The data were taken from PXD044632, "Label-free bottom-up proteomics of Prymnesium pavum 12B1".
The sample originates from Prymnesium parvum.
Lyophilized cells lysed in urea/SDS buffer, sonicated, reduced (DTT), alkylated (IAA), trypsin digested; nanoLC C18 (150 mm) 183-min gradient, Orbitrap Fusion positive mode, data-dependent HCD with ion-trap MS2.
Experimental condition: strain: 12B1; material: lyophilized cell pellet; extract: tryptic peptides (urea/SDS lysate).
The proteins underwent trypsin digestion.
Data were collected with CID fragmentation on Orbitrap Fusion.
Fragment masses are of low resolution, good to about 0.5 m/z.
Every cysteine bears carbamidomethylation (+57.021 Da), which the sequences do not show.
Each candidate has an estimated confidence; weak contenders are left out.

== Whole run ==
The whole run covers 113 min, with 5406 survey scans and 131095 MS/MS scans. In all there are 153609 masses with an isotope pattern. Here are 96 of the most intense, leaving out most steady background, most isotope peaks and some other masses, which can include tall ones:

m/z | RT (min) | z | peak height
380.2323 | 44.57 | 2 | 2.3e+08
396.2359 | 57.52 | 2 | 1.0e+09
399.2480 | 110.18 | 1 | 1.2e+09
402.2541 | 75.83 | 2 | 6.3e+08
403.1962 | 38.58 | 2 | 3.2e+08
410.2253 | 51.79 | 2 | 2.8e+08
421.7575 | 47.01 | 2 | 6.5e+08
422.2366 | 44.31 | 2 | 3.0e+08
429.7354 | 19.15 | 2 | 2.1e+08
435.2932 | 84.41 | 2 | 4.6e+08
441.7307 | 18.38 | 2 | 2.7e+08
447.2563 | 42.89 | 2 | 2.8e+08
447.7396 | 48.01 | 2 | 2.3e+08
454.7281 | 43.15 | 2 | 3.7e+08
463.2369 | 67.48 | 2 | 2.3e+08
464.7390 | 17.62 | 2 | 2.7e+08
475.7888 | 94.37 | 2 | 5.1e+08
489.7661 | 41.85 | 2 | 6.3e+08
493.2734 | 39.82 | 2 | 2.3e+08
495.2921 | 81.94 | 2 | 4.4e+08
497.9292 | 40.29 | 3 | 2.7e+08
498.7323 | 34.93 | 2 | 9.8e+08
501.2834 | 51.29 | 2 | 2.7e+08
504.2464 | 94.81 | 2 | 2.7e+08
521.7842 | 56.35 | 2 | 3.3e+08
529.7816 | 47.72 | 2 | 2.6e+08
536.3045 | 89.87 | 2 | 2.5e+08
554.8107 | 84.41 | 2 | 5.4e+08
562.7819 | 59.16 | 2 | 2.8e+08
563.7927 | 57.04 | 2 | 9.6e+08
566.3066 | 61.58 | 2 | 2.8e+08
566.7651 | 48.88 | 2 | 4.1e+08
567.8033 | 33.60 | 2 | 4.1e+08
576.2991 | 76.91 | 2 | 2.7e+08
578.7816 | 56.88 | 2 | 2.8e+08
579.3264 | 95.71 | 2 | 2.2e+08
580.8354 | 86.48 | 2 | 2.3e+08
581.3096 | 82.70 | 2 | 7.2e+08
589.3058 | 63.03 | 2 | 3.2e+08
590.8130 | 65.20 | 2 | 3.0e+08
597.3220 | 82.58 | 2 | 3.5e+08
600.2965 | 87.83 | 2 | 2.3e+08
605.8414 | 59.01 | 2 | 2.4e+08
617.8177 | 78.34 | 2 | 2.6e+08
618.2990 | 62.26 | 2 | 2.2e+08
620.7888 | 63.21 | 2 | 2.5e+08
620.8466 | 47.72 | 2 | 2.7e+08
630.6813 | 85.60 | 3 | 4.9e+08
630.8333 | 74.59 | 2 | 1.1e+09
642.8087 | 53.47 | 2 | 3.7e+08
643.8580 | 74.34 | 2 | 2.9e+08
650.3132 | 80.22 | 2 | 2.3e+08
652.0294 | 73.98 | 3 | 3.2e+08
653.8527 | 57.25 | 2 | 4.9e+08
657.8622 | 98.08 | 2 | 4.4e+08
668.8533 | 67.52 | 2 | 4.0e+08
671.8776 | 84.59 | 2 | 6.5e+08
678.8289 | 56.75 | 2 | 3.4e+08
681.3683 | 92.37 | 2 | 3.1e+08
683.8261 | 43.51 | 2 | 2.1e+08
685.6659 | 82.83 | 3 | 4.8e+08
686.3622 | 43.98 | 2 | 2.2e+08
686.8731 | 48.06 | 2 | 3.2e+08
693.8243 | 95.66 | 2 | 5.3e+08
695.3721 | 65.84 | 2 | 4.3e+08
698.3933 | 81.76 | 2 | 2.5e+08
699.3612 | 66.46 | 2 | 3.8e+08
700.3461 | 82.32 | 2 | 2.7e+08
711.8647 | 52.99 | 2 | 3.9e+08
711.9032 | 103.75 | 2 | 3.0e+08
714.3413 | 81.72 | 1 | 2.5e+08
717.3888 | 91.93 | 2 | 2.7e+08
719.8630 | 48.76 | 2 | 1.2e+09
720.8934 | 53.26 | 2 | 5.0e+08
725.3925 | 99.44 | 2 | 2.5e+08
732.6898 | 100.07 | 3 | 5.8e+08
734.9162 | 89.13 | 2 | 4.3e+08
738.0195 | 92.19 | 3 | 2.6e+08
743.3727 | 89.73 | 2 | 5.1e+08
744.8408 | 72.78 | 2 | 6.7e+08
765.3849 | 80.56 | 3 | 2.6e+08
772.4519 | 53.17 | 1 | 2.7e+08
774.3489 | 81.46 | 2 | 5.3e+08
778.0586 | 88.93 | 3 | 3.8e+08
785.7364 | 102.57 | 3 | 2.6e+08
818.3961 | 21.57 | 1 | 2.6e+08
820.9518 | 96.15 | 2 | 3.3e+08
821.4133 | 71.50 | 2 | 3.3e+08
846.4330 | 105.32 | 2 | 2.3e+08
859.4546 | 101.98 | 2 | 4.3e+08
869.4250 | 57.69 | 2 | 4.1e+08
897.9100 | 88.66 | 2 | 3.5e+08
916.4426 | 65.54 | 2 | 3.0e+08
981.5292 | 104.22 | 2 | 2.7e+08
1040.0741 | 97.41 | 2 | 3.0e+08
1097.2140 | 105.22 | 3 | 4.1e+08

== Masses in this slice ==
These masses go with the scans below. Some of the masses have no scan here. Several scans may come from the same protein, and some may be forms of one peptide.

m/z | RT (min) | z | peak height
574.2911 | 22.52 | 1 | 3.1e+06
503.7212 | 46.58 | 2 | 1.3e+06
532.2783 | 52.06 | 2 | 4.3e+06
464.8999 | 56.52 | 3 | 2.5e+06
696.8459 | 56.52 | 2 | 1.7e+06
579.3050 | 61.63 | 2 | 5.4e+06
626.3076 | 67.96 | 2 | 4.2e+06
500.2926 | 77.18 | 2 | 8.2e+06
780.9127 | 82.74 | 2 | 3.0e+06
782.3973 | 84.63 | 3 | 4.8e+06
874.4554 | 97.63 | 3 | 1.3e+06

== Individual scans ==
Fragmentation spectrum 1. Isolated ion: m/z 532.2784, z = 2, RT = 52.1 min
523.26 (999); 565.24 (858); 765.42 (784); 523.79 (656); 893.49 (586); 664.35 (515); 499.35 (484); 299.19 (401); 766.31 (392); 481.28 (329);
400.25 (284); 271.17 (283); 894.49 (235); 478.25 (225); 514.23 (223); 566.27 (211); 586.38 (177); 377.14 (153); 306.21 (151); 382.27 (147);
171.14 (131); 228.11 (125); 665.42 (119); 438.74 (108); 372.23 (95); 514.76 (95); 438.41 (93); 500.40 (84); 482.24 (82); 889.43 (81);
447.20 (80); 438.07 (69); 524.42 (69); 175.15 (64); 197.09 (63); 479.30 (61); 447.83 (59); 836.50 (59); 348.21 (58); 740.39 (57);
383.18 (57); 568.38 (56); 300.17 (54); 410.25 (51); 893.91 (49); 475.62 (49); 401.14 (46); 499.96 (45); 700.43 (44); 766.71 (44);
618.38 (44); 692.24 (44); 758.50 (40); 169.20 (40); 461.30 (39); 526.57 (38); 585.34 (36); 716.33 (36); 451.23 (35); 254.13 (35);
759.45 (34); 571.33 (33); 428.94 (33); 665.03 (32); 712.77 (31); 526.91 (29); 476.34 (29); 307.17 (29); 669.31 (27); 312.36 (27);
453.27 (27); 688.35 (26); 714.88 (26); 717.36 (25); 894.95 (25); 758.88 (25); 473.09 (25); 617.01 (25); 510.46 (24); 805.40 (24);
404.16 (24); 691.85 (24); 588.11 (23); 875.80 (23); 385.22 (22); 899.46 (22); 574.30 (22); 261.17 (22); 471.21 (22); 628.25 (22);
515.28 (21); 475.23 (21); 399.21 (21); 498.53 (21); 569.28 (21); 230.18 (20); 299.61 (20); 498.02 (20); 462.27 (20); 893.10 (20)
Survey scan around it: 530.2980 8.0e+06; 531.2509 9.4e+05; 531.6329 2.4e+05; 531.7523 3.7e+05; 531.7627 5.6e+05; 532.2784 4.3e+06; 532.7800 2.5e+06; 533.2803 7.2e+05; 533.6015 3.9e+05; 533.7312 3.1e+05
Peak assignments: 175.15 -> y1 +R, 306.21 -> y2 +M, 377.14 -> y3 +A, 478.25 -> y4 +T, 565.24 -> y5 +S, 664.35 -> y6 +V, 765.42 -> y7 +T, 836.50 -> y8 +A, 893.49 -> y9 +G, 447.20 -> y9++, 171.14 -> b2 +GI, 228.11 -> b3 +G, 299.19 -> b4 +A, 400.25 -> b5 +T, 499.35 -> b6 +V, 586.38 -> b7 +S, 758.50 -> b9 +TA, 889.43 -> b10 +M, 438.41 -> y9-H2O++, 382.27 -> b5-H2O, 481.28 -> b6-H2O, 568.38 -> b7-H2O, 740.39 -> b9-H2O, 271.17 -> a4, 372.23 -> a5, 523.26 -> precursor-H2O++, 401.14 -> b5 isotope, 479.30 -> y4 isotope, 482.24 -> b6-H2O isotope, 566.27 -> y5 isotope, 569.28 -> b7-H2O isotope, 766.31 -> y7 isotope
Proposed sequence: GIGATVSTAMR (99%)
Protein: Acyl-coenzyme A dehydrogenase (AB1Y20_016890, A0AB34I9C9)

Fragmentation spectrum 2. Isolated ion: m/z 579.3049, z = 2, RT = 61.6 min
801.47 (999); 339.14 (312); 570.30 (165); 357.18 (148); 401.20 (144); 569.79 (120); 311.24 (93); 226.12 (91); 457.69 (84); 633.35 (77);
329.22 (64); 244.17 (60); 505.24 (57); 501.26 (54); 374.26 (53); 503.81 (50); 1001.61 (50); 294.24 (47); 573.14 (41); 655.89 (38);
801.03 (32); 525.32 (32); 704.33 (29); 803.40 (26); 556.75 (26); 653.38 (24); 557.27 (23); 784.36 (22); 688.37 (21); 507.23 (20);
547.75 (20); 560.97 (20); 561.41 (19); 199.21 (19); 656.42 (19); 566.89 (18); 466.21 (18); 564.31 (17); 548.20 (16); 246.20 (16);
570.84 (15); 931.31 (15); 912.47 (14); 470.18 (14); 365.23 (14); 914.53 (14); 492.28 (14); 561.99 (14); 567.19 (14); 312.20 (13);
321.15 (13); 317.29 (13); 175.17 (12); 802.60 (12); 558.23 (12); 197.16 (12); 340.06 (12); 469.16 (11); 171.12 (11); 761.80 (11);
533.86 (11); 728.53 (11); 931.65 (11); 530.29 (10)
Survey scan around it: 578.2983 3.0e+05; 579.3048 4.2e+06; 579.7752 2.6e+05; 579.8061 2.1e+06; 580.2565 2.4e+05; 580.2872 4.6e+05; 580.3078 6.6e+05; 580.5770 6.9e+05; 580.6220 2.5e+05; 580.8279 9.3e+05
Peak assignments: 374.26 -> y4, 505.24 -> y5 +M, 633.35 -> y7 +GA, 704.33 -> y8 +A, 801.47 -> y9 +P, 401.20 -> y9++, 457.69 -> y10++ +L, 1001.61 -> y11 +S, 501.26 -> y11++, 244.17 -> b3 +GVS, 525.32 -> b6 +LPA, 653.38 -> b8 +GA, 226.12 -> b3-H2O, 339.14 -> b4-H2O, 507.23 -> b6-H2O, 329.22 -> a4, 357.18 -> b4 or y4-NH3, 570.30 -> precursor-H2O++, 802.60 -> y9 isotope
Proposed sequence: GVSLPAGAMGAAR (99%)
Protein: Acyl-coenzyme A dehydrogenase (AB1Y20_016890, A0AB34I9C9)

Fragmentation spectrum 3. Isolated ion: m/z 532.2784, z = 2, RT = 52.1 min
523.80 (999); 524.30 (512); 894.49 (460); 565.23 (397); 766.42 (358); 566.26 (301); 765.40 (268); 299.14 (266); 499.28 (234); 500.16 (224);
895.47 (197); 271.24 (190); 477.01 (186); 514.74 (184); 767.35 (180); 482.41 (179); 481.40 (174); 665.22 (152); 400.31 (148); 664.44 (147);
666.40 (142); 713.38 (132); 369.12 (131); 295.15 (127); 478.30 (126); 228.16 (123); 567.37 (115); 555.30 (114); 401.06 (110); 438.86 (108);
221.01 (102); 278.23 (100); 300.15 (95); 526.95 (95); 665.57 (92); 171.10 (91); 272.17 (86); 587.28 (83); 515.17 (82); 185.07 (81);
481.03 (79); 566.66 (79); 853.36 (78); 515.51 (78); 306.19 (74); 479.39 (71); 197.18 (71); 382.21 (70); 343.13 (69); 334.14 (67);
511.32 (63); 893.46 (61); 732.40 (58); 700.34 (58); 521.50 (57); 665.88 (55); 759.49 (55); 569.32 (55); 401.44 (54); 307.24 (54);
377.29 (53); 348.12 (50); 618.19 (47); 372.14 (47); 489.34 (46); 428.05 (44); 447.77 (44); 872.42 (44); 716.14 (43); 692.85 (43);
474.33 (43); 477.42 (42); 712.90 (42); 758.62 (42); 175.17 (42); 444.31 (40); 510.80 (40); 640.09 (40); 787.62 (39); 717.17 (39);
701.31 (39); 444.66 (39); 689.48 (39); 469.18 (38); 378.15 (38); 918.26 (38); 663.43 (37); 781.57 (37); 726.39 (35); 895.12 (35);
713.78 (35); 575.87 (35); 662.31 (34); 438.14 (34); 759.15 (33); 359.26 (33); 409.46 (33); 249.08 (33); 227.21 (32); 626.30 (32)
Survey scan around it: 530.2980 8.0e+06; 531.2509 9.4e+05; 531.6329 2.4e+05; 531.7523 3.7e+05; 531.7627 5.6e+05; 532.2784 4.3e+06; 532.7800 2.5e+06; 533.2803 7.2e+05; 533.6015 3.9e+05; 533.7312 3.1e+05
The same precursor as scan 1 and at about the same time. The peaks in common include scan 1's y1, y2, y3, y4, y5, y6, y7 and y9.
Peak assignments: 175.17 -> y1 +R, 306.19 -> y2 +M, 377.29 -> y3 +A, 478.30 -> y4 +T, 565.23 -> y5 +S, 664.44 -> y6 +V, 765.40 -> y7 +T, 893.46 -> y9 +GA, 171.10 -> b2 +GI, 228.16 -> b3 +G, 299.14 -> b4 +A, 400.31 -> b5 +T, 499.28 -> b6 +V, 382.21 -> b5-H2O, 271.24 -> a4
Proposed sequence: GIGATVSTAMR (99%)
Protein: Acyl-coenzyme A dehydrogenase (AB1Y20_016890, A0AB34I9C9)

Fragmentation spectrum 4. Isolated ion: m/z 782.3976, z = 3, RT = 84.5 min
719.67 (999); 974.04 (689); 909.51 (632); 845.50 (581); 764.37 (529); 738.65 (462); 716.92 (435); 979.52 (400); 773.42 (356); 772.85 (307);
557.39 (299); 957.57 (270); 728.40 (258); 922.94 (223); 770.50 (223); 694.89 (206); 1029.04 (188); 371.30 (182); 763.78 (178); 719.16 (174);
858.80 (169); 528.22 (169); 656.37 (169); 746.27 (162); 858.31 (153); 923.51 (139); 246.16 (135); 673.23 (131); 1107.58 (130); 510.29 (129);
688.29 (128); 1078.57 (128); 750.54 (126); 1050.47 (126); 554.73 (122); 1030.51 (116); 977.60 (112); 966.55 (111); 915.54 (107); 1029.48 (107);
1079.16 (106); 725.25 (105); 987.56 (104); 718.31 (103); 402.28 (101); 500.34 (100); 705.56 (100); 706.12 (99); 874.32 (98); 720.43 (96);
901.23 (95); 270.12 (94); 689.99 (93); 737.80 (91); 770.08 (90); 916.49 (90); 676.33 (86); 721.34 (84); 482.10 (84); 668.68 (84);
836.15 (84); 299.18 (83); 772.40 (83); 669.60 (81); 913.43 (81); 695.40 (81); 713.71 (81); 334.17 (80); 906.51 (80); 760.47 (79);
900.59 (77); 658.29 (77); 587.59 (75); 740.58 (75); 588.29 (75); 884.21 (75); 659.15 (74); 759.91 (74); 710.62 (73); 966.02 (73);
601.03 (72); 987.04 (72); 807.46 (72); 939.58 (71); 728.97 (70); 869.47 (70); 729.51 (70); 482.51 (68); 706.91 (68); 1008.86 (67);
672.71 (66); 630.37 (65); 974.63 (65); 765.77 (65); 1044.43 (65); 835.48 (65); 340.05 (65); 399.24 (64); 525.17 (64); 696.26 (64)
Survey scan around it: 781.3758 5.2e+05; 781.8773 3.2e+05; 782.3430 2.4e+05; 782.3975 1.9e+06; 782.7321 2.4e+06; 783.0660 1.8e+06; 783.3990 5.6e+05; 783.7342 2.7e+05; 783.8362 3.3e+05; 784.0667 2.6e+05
Peak assignments: 246.16 -> y2 +AR, 676.33 -> y6, 957.57 -> y9 +PAL, 557.39 -> y10++ +R, 716.92 -> y13++ +GYV, 845.50 -> y15++ +QE, 909.51 -> y16++ +Q, 974.04 -> y17++ +E, 1030.51 -> y18++ +L, 1079.16 -> y19++ +P, 1107.58 -> y20++ +G, 399.24 -> b4, 528.22 -> b5 +E, 656.37 -> b6 +Q, 913.43 -> b8 +QE, 694.89 -> b12++, 835.48 -> b15++ +PAL, 1050.47 -> b19++, 658.29 -> y6-H2O, 939.58 -> y9-H2O, 510.29 -> b5-H2O, 772.40 -> y7-NH3 or y14-H2O++
Proposed sequence: MGPLEQQEGYVRPALLSTEAR (99%)
Protein: Acyl-coenzyme A dehydrogenase (AB1Y20_016890, A0AB34I9C9)

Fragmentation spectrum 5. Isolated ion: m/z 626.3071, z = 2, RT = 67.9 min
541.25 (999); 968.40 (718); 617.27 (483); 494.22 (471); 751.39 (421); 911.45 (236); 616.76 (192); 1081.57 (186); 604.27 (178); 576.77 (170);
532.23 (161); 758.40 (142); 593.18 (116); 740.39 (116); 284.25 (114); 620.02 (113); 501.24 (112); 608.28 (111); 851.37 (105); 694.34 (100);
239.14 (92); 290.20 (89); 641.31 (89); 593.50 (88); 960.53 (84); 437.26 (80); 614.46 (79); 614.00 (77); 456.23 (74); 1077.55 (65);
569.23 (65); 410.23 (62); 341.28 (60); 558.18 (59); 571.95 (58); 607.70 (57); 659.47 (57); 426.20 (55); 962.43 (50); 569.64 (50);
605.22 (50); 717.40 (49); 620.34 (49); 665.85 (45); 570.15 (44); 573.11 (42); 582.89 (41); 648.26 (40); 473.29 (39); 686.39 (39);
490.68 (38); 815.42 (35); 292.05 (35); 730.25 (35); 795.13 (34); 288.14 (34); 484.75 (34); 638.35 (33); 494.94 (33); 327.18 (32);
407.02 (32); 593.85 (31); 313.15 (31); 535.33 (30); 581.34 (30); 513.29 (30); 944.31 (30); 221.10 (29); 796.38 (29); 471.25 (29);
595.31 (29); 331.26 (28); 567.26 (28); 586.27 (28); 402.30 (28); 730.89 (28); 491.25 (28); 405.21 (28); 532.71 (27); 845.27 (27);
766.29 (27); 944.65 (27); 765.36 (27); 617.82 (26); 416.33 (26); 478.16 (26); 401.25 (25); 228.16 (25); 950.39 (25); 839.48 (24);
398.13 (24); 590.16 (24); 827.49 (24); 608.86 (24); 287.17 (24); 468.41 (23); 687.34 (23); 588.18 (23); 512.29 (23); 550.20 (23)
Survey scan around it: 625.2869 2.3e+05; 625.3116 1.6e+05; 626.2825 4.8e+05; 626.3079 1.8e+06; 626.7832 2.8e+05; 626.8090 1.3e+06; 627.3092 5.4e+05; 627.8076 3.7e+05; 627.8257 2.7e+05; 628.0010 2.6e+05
Peak assignments: 290.20 -> y2 +DR, 437.26 -> y3 +F, 494.22 -> y4 +G, 593.18 -> y5 +V, 694.34 -> y6 +T, 751.39 -> y7 +G, 911.45 -> y8 +C, 968.40 -> y9 +G, 1081.57 -> y10 +L, 541.25 -> y10++, 576.77 -> y11++ +A, 284.25 -> b3 +VAL, 341.28 -> b4 +G, 501.24 -> b5 +C, 758.40 -> b8 +GTV, 815.42 -> b9 +G, 962.43 -> b10 +F, 1077.55 -> b11 +D, 950.39 -> y9-H2O, 532.23 -> y10-H2O++, 641.31 -> b7-H2O, 740.39 -> b8-H2O, 473.29 -> a5, 617.27 -> precursor-H2O++
Proposed sequence: VALGCGTVGFDR (99%)
Protein: Acyl-coenzyme A dehydrogenase (AB1Y20_016890, A0AB34I9C9)

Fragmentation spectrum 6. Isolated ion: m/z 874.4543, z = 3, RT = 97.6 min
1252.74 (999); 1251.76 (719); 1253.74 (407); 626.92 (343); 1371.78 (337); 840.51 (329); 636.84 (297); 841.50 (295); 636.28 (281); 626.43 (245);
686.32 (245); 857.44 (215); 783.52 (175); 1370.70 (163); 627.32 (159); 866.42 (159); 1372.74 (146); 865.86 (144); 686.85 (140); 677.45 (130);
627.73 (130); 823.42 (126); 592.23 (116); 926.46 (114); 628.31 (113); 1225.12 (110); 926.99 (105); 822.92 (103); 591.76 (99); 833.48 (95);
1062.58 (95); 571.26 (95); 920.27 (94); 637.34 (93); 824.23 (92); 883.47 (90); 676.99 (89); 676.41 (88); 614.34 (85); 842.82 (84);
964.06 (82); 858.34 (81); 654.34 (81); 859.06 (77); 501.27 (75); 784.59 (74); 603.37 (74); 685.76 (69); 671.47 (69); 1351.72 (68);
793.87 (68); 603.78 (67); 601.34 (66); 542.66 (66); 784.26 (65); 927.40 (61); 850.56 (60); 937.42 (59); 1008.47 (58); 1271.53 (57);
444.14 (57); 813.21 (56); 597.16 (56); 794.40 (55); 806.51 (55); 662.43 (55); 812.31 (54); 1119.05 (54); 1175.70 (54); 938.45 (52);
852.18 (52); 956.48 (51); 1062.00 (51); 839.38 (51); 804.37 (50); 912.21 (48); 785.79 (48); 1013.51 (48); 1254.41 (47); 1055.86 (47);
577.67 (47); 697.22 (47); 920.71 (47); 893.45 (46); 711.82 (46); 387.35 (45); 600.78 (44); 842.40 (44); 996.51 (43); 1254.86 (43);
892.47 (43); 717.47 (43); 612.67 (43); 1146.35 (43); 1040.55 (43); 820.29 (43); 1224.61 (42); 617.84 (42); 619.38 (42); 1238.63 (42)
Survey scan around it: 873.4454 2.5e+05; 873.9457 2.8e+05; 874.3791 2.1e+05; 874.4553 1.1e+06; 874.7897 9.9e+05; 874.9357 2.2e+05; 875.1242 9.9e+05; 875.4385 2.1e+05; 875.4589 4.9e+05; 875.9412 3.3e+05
Peak assignments: 387.35 -> y3 +LVR, 783.52 -> y7, 840.51 -> y8 +G, 1040.55 -> y10 +SL, 1251.76 -> y12 +PN, 626.43 -> y12++, 636.28 -> b13++, 1370.70 -> b14 +V, 920.27 -> b19++, 676.99 -> b14-H2O++, 686.32 -> y6 or b14++
Proposed sequence: IGSHSFDANATVAVPNSLGPGELLVR (99%)
Protein: Acyl-coenzyme A dehydrogenase (AB1Y20_016890, A0AB34I9C9)

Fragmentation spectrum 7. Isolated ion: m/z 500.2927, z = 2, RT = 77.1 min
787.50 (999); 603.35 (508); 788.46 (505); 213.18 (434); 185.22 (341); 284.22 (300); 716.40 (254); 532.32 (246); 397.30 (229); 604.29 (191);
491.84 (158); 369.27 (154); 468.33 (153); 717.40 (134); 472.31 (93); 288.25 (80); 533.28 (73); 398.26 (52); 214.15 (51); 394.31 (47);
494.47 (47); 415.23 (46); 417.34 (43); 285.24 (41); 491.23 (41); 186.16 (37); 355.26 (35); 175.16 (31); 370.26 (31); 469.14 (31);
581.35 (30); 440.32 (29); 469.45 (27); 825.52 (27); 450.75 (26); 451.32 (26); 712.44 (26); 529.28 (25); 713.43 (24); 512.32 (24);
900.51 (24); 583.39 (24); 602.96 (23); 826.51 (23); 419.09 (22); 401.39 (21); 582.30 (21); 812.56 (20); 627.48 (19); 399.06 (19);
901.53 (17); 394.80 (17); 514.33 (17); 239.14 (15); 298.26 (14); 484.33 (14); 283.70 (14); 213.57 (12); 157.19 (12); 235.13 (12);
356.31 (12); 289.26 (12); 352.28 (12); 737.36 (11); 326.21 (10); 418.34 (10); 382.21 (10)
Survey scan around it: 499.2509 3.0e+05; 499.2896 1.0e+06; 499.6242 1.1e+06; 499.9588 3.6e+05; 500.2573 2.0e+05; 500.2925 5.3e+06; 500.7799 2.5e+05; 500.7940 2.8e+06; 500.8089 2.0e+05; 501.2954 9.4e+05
Peak assignments: 175.16 -> y1 +R, 288.25 -> y2 +L, 417.34 -> y3 +E, 532.32 -> y4 +D, 603.35 -> y5 +A, 716.40 -> y6 +L, 787.50 -> y7 +A, 394.31 -> y7++, 900.51 -> y8 +L, 450.75 -> y8++, 213.18 -> b2 +VL, 284.22 -> b3 +A, 397.30 -> b4 +L, 468.33 -> b5 +A, 583.39 -> b6 +D, 712.44 -> b7 +E, 825.52 -> b8 +L, 185.22 -> a2, 369.27 -> a4, 440.32 -> a5, 398.26 -> b4 isotope, 418.34 -> y3 isotope, 469.14 -> b5 isotope, 533.28 -> y4 isotope, 604.29 -> y5 isotope, 717.40 -> y6 isotope, 788.46 -> y7 isotope, 901.53 -> y8 isotope
Proposed sequence: VLALADELR (99%)
Protein: Acyl-coenzyme A dehydrogenase (AB1Y20_016890, A0AB34I9C9)

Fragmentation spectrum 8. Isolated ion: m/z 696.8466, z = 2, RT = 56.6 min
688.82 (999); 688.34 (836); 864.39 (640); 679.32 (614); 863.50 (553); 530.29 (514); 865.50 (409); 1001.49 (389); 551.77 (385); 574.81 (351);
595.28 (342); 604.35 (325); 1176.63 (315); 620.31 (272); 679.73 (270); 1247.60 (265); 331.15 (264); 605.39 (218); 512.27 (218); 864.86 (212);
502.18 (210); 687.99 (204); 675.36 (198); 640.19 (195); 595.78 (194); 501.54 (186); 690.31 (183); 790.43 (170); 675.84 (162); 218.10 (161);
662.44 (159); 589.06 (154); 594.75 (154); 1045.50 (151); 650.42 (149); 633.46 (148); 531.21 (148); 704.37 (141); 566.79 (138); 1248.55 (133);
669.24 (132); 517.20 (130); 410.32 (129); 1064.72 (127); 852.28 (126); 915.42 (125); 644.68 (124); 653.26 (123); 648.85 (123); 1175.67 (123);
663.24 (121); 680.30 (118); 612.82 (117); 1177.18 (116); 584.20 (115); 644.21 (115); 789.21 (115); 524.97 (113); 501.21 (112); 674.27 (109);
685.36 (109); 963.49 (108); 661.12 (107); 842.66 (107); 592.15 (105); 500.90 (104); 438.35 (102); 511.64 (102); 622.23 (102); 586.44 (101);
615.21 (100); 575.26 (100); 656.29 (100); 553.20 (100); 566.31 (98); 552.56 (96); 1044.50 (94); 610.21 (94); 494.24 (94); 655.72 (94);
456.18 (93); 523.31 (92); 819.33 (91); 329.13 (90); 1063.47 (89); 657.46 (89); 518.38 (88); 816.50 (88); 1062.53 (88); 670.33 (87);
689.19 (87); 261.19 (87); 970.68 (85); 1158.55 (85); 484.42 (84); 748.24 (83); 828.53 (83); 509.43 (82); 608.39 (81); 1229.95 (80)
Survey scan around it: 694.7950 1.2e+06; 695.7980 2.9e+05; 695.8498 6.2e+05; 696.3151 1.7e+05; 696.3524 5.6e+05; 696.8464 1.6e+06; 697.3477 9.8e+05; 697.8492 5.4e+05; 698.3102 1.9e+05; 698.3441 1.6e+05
Peak assignments: 218.10 -> y2 +AK, 331.15 -> y3 +L, 517.20 -> y5 +SV, 604.35 -> y6 +S, 863.50 -> y8 +CV, 500.90 -> y9++ +H, 551.77 -> y10++ +T, 595.28 -> y11++ +S, 530.29 -> b5, 690.31 -> b6 +C, 789.21 -> b7 +V, 963.49 -> b9 +SS, 1062.53 -> b10 +V, 1175.67 -> b11 +L, 512.27 -> b5-H2O, 1044.50 -> b10-H2O, 502.18 -> a5, 688.34 -> precursor-H2O++, 688.82 -> precursor-NH3++, 531.21 -> b5 isotope
Proposed sequence: GFSTHCVSSVLAK (99%)
Protein: Acyl-coenzyme A dehydrogenase (AB1Y20_016890, A0AB34I9C9)

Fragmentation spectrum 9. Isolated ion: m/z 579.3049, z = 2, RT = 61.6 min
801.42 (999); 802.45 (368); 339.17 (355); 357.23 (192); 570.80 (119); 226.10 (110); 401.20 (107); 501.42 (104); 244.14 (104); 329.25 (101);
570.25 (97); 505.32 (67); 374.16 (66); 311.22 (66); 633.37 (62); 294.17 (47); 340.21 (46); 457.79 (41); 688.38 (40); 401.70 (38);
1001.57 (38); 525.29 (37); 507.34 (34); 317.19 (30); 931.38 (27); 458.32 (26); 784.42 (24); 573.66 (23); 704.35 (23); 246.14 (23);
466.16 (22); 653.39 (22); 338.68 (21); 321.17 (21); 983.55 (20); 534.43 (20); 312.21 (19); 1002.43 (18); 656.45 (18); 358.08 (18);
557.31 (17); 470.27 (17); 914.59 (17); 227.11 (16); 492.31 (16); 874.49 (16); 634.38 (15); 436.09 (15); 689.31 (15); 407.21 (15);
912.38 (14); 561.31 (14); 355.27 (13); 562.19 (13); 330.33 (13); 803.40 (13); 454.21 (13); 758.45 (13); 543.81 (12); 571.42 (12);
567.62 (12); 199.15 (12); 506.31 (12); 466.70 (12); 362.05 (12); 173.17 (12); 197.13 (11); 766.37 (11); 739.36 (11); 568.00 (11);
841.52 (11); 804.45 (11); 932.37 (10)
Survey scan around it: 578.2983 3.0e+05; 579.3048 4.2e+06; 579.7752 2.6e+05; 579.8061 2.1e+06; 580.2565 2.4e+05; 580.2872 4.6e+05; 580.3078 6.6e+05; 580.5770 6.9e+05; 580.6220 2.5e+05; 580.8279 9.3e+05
Same precursor as scan 2 and at about the same time. Recurring here: scan 2's y5, y7, y8, y9, y9++, y10++, y11 and y11++.
Peak assignments: 246.14 -> y2 +AR, 317.19 -> y3 +A, 374.16 -> y4 +G, 505.32 -> y5 +M, 633.37 -> y7 +GA, 704.35 -> y8 +A, 801.42 -> y9 +P, 401.20 -> y9++, 457.79 -> y10++ +L, 1001.57 -> y11 +S, 501.42 -> y11++, 244.14 -> b3 +GVS, 357.23 -> b4 +L, 525.29 -> b6 +PA, 653.39 -> b8 +GA, 226.10 -> b3-H2O, 339.17 -> b4-H2O, 507.34 -> b6-H2O, 329.25 -> a4, 570.25 -> precursor-H2O++, 358.08 -> b4 isotope, 506.31 -> y5 isotope, 634.38 -> y7 isotope, 802.45 -> y9 isotope, 1002.43 -> y11 isotope
Proposed sequence: GVSLPAGAMGAAR (99%)
Protein: Acyl-coenzyme A dehydrogenase (AB1Y20_016890, A0AB34I9C9)

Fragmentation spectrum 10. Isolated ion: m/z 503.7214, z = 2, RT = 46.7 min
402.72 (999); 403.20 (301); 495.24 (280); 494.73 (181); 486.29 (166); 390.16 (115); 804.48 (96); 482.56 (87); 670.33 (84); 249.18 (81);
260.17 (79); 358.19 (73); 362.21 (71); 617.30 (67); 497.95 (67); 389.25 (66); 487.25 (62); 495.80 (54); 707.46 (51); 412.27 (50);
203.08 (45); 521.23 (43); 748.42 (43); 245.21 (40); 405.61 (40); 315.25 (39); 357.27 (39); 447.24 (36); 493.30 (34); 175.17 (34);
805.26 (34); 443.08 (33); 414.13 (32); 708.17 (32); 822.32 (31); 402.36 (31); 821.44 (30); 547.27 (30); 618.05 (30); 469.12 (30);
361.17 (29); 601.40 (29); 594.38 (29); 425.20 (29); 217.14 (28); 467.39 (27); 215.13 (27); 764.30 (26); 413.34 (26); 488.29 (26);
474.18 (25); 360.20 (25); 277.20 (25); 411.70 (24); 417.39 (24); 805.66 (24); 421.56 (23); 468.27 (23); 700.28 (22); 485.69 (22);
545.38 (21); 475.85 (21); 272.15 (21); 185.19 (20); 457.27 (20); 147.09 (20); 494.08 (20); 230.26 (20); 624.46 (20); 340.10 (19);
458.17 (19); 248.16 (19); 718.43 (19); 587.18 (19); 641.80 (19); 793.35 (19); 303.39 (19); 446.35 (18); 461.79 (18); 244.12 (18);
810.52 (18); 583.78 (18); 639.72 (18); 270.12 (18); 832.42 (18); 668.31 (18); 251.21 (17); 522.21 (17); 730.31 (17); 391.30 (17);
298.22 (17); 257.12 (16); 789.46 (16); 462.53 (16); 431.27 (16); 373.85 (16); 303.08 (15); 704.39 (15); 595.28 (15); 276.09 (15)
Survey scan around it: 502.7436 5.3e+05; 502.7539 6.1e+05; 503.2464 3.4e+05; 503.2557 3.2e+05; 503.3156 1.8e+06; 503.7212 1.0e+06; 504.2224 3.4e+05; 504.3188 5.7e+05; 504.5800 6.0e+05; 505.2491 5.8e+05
Peak assignments: 390.16 -> y3 +SQR, 521.23 -> y4 +M, 707.46 -> y5 +W, 804.48 -> y6 +P, 402.72 -> y6++, 203.08 -> b2 +SD, 486.29 -> b4 +PW, 617.30 -> b5 +M, 185.19 -> b2-H2O, 272.15 -> a3, 494.73 -> precursor-H2O++, 391.30 -> y3 isotope, 487.25 -> b4 isotope, 522.21 -> y4 isotope
Proposed sequence: SDPWMSQR (99%)
Protein: Uncharacterized protein (AB1Y20_003133, A0AB34JB65)

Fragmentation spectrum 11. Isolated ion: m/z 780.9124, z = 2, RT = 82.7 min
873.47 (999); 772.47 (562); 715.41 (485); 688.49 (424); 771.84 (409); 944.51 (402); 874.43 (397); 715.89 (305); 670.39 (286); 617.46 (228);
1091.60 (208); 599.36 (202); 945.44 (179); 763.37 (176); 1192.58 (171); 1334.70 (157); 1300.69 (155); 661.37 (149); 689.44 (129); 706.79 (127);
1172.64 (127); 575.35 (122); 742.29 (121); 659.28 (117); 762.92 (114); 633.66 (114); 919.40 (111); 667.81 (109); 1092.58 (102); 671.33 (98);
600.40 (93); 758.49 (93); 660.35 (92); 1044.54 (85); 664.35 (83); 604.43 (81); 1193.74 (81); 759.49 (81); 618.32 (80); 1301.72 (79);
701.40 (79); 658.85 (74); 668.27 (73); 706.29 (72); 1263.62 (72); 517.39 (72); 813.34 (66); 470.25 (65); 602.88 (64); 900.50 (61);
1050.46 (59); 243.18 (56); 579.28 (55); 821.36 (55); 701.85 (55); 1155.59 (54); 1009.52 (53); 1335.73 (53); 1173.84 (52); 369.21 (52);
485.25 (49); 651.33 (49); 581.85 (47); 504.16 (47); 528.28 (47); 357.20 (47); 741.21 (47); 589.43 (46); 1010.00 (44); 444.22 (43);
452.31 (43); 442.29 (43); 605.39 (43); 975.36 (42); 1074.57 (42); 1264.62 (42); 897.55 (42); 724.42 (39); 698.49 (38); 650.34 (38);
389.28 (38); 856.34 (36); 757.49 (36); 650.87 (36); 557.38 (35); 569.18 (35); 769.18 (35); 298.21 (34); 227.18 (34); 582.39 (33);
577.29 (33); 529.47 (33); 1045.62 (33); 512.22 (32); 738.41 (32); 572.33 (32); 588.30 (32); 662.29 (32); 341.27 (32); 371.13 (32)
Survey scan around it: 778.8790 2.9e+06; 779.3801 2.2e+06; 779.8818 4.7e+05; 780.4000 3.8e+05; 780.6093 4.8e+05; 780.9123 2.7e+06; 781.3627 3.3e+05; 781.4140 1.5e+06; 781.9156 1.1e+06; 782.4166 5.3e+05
Peak assignments: 389.28 -> y3 +QEL, 517.39 -> y4 +K, 604.43 -> y5 +S, 661.37 -> y6 +G, 873.47 -> y8 +PD, 944.51 -> y9 +A, 1091.60 -> y10 +F, 1192.58 -> y11 +T, 1263.62 -> y12 +A, 1334.70 -> y13 +A, 667.81 -> y13++, 724.42 -> y14++ +I, 227.18 -> b2 +LI, 298.21 -> b3 +A, 369.21 -> b4 +A, 470.25 -> b5 +T, 617.46 -> b6 +F, 688.49 -> b7 +A, 900.50 -> b9 +PD, 1044.54 -> b11 +GS, 1172.64 -> b12 +K, 1300.69 -> b13 +Q, 243.18 -> y2-H2O, 371.13 -> y3-H2O, 758.49 -> y7-H2O, 1074.57 -> y10-NH3, 452.31 -> b5-H2O, 599.36 -> b6-H2O, 670.39 -> b7-H2O, 1155.59 -> b12-NH3, 341.27 -> a4, 442.29 -> a5, 589.43 -> a6, 757.49 -> a8, 715.41 -> b14++ or y14-H2O++, 771.84 -> precursor-H2O++, 600.40 -> b6-H2O isotope, 605.39 -> y5 isotope, 618.32 -> b6 isotope, 662.29 -> y6 isotope, 671.33 -> b7-H2O isotope, 689.44 -> b7 isotope, 874.43 -> y8 isotope, 945.44 -> y9 isotope, 1045.62 -> b11 isotope, 1092.58 -> y10 isotope, 1173.84 -> b12 isotope, 1193.74 -> y11 isotope, 1264.62 -> y12 isotope, 1301.72 -> b13 isotope, 1335.73 -> y13 isotope
Proposed sequence: LIAATFAPDGSKQEL (99%)
Protein: Uncharacterized protein (AB1Y20_003133, A0AB34JB65)

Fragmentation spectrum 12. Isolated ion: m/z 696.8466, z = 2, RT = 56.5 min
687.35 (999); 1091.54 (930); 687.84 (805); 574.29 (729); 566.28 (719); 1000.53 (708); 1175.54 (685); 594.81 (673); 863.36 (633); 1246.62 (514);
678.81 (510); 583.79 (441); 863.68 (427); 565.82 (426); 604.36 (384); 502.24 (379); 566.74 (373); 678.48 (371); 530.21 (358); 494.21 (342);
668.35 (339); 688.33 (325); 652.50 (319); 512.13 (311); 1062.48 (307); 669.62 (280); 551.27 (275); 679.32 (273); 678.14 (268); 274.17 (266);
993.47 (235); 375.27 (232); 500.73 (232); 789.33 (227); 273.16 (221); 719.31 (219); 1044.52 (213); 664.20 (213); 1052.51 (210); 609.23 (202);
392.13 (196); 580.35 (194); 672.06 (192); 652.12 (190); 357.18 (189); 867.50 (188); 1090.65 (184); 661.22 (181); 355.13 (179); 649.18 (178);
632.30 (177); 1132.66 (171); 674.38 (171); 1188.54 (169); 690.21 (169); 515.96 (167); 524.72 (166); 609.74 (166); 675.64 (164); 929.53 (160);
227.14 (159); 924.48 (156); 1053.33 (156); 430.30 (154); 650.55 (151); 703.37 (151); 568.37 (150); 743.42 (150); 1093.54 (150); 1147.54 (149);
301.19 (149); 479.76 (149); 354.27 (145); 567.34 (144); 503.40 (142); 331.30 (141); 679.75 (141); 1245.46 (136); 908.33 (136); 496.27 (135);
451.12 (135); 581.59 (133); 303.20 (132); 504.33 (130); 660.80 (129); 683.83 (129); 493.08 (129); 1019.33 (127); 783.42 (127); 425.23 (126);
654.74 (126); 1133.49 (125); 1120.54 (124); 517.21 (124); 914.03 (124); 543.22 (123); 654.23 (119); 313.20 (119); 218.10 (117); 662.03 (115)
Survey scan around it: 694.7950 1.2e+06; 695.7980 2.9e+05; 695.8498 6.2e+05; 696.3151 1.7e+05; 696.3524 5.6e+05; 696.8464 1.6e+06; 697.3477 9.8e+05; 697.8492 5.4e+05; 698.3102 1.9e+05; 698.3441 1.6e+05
The same precursor as scan 8 and at about the same time. The peaks in common include that scan's b11, y2, y3, y6, y8, y9++, y10++ and y11++.
Peak assignments: 218.10 -> y2 +AK, 331.30 -> y3 +L, 430.30 -> y4 +V, 604.36 -> y6 +SS, 703.37 -> y7 +V, 863.36 -> y8 +C, 1000.53 -> y9 +H, 500.73 -> y9++, 551.27 -> y10++ +T, 1188.54 -> y11 +S, 594.81 -> y11++, 668.35 -> y12++ +F, 530.21 -> b5, 690.21 -> b6 +C, 789.33 -> b7 +V, 1062.48 -> b10 +SSV, 1175.54 -> b11 +L, 1246.62 -> b12 +A, 313.20 -> y3-H2O, 274.17 -> b3-H2O, 512.13 -> b5-H2O, 1044.52 -> b10-H2O, 502.24 -> a5, 687.84 -> precursor-H2O++
Proposed sequence: GFSTHCVSSVLAK (99%)
Protein: Acyl-coenzyme A dehydrogenase (AB1Y20_016890, A0AB34I9C9)

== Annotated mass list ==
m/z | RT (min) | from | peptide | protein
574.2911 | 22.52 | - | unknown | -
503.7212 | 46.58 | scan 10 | SDPWMSQR | Uncharacterized protein (A0AB34JB65)
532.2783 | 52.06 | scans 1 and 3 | GIGATVSTAMR | Acyl-coenzyme A dehydrogenase (A0AB34I9C9)
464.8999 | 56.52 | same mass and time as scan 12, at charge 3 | GFSTHCVSSVLAK | Acyl-coenzyme A dehydrogenase (A0AB34I9C9)
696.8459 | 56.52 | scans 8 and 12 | GFSTHCVSSVLAK | Acyl-coenzyme A dehydrogenase (A0AB34I9C9)
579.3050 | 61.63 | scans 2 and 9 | GVSLPAGAMGAAR | Acyl-coenzyme A dehydrogenase (A0AB34I9C9)
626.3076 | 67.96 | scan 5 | VALGCGTVGFDR | Acyl-coenzyme A dehydrogenase (A0AB34I9C9)
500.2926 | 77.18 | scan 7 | VLALADELR | Acyl-coenzyme A dehydrogenase (A0AB34I9C9)
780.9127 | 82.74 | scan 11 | LIAATFAPDGSKQEL | Uncharacterized protein (A0AB34JB65)
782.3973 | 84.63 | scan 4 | MGPLEQQEGYVRPALLSTEAR | Acyl-coenzyme A dehydrogenase (A0AB34I9C9)
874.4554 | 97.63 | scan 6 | IGSHSFDANATVAVPNSLGPGELLVR | Acyl-coenzyme A dehydrogenase (A0AB34I9C9)

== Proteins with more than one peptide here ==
- Scans 1, 2, 3, 4, 5, 6, 7, 8, 9 and 12: 7 peptides of Acyl-coenzyme A dehydrogenase (AB1Y20_016890, A0AB34I9C9). These scans cover residues 52-63, 139-177, 334-346, 519-529, 734-742 and 754-774 of its 793 residues.
- Scans 10 and 11: 2 peptides of Uncharacterized protein (AB1Y20_003133, A0AB34JB65). These scans cover residues 75-82 and 88-102 of its 102 residues.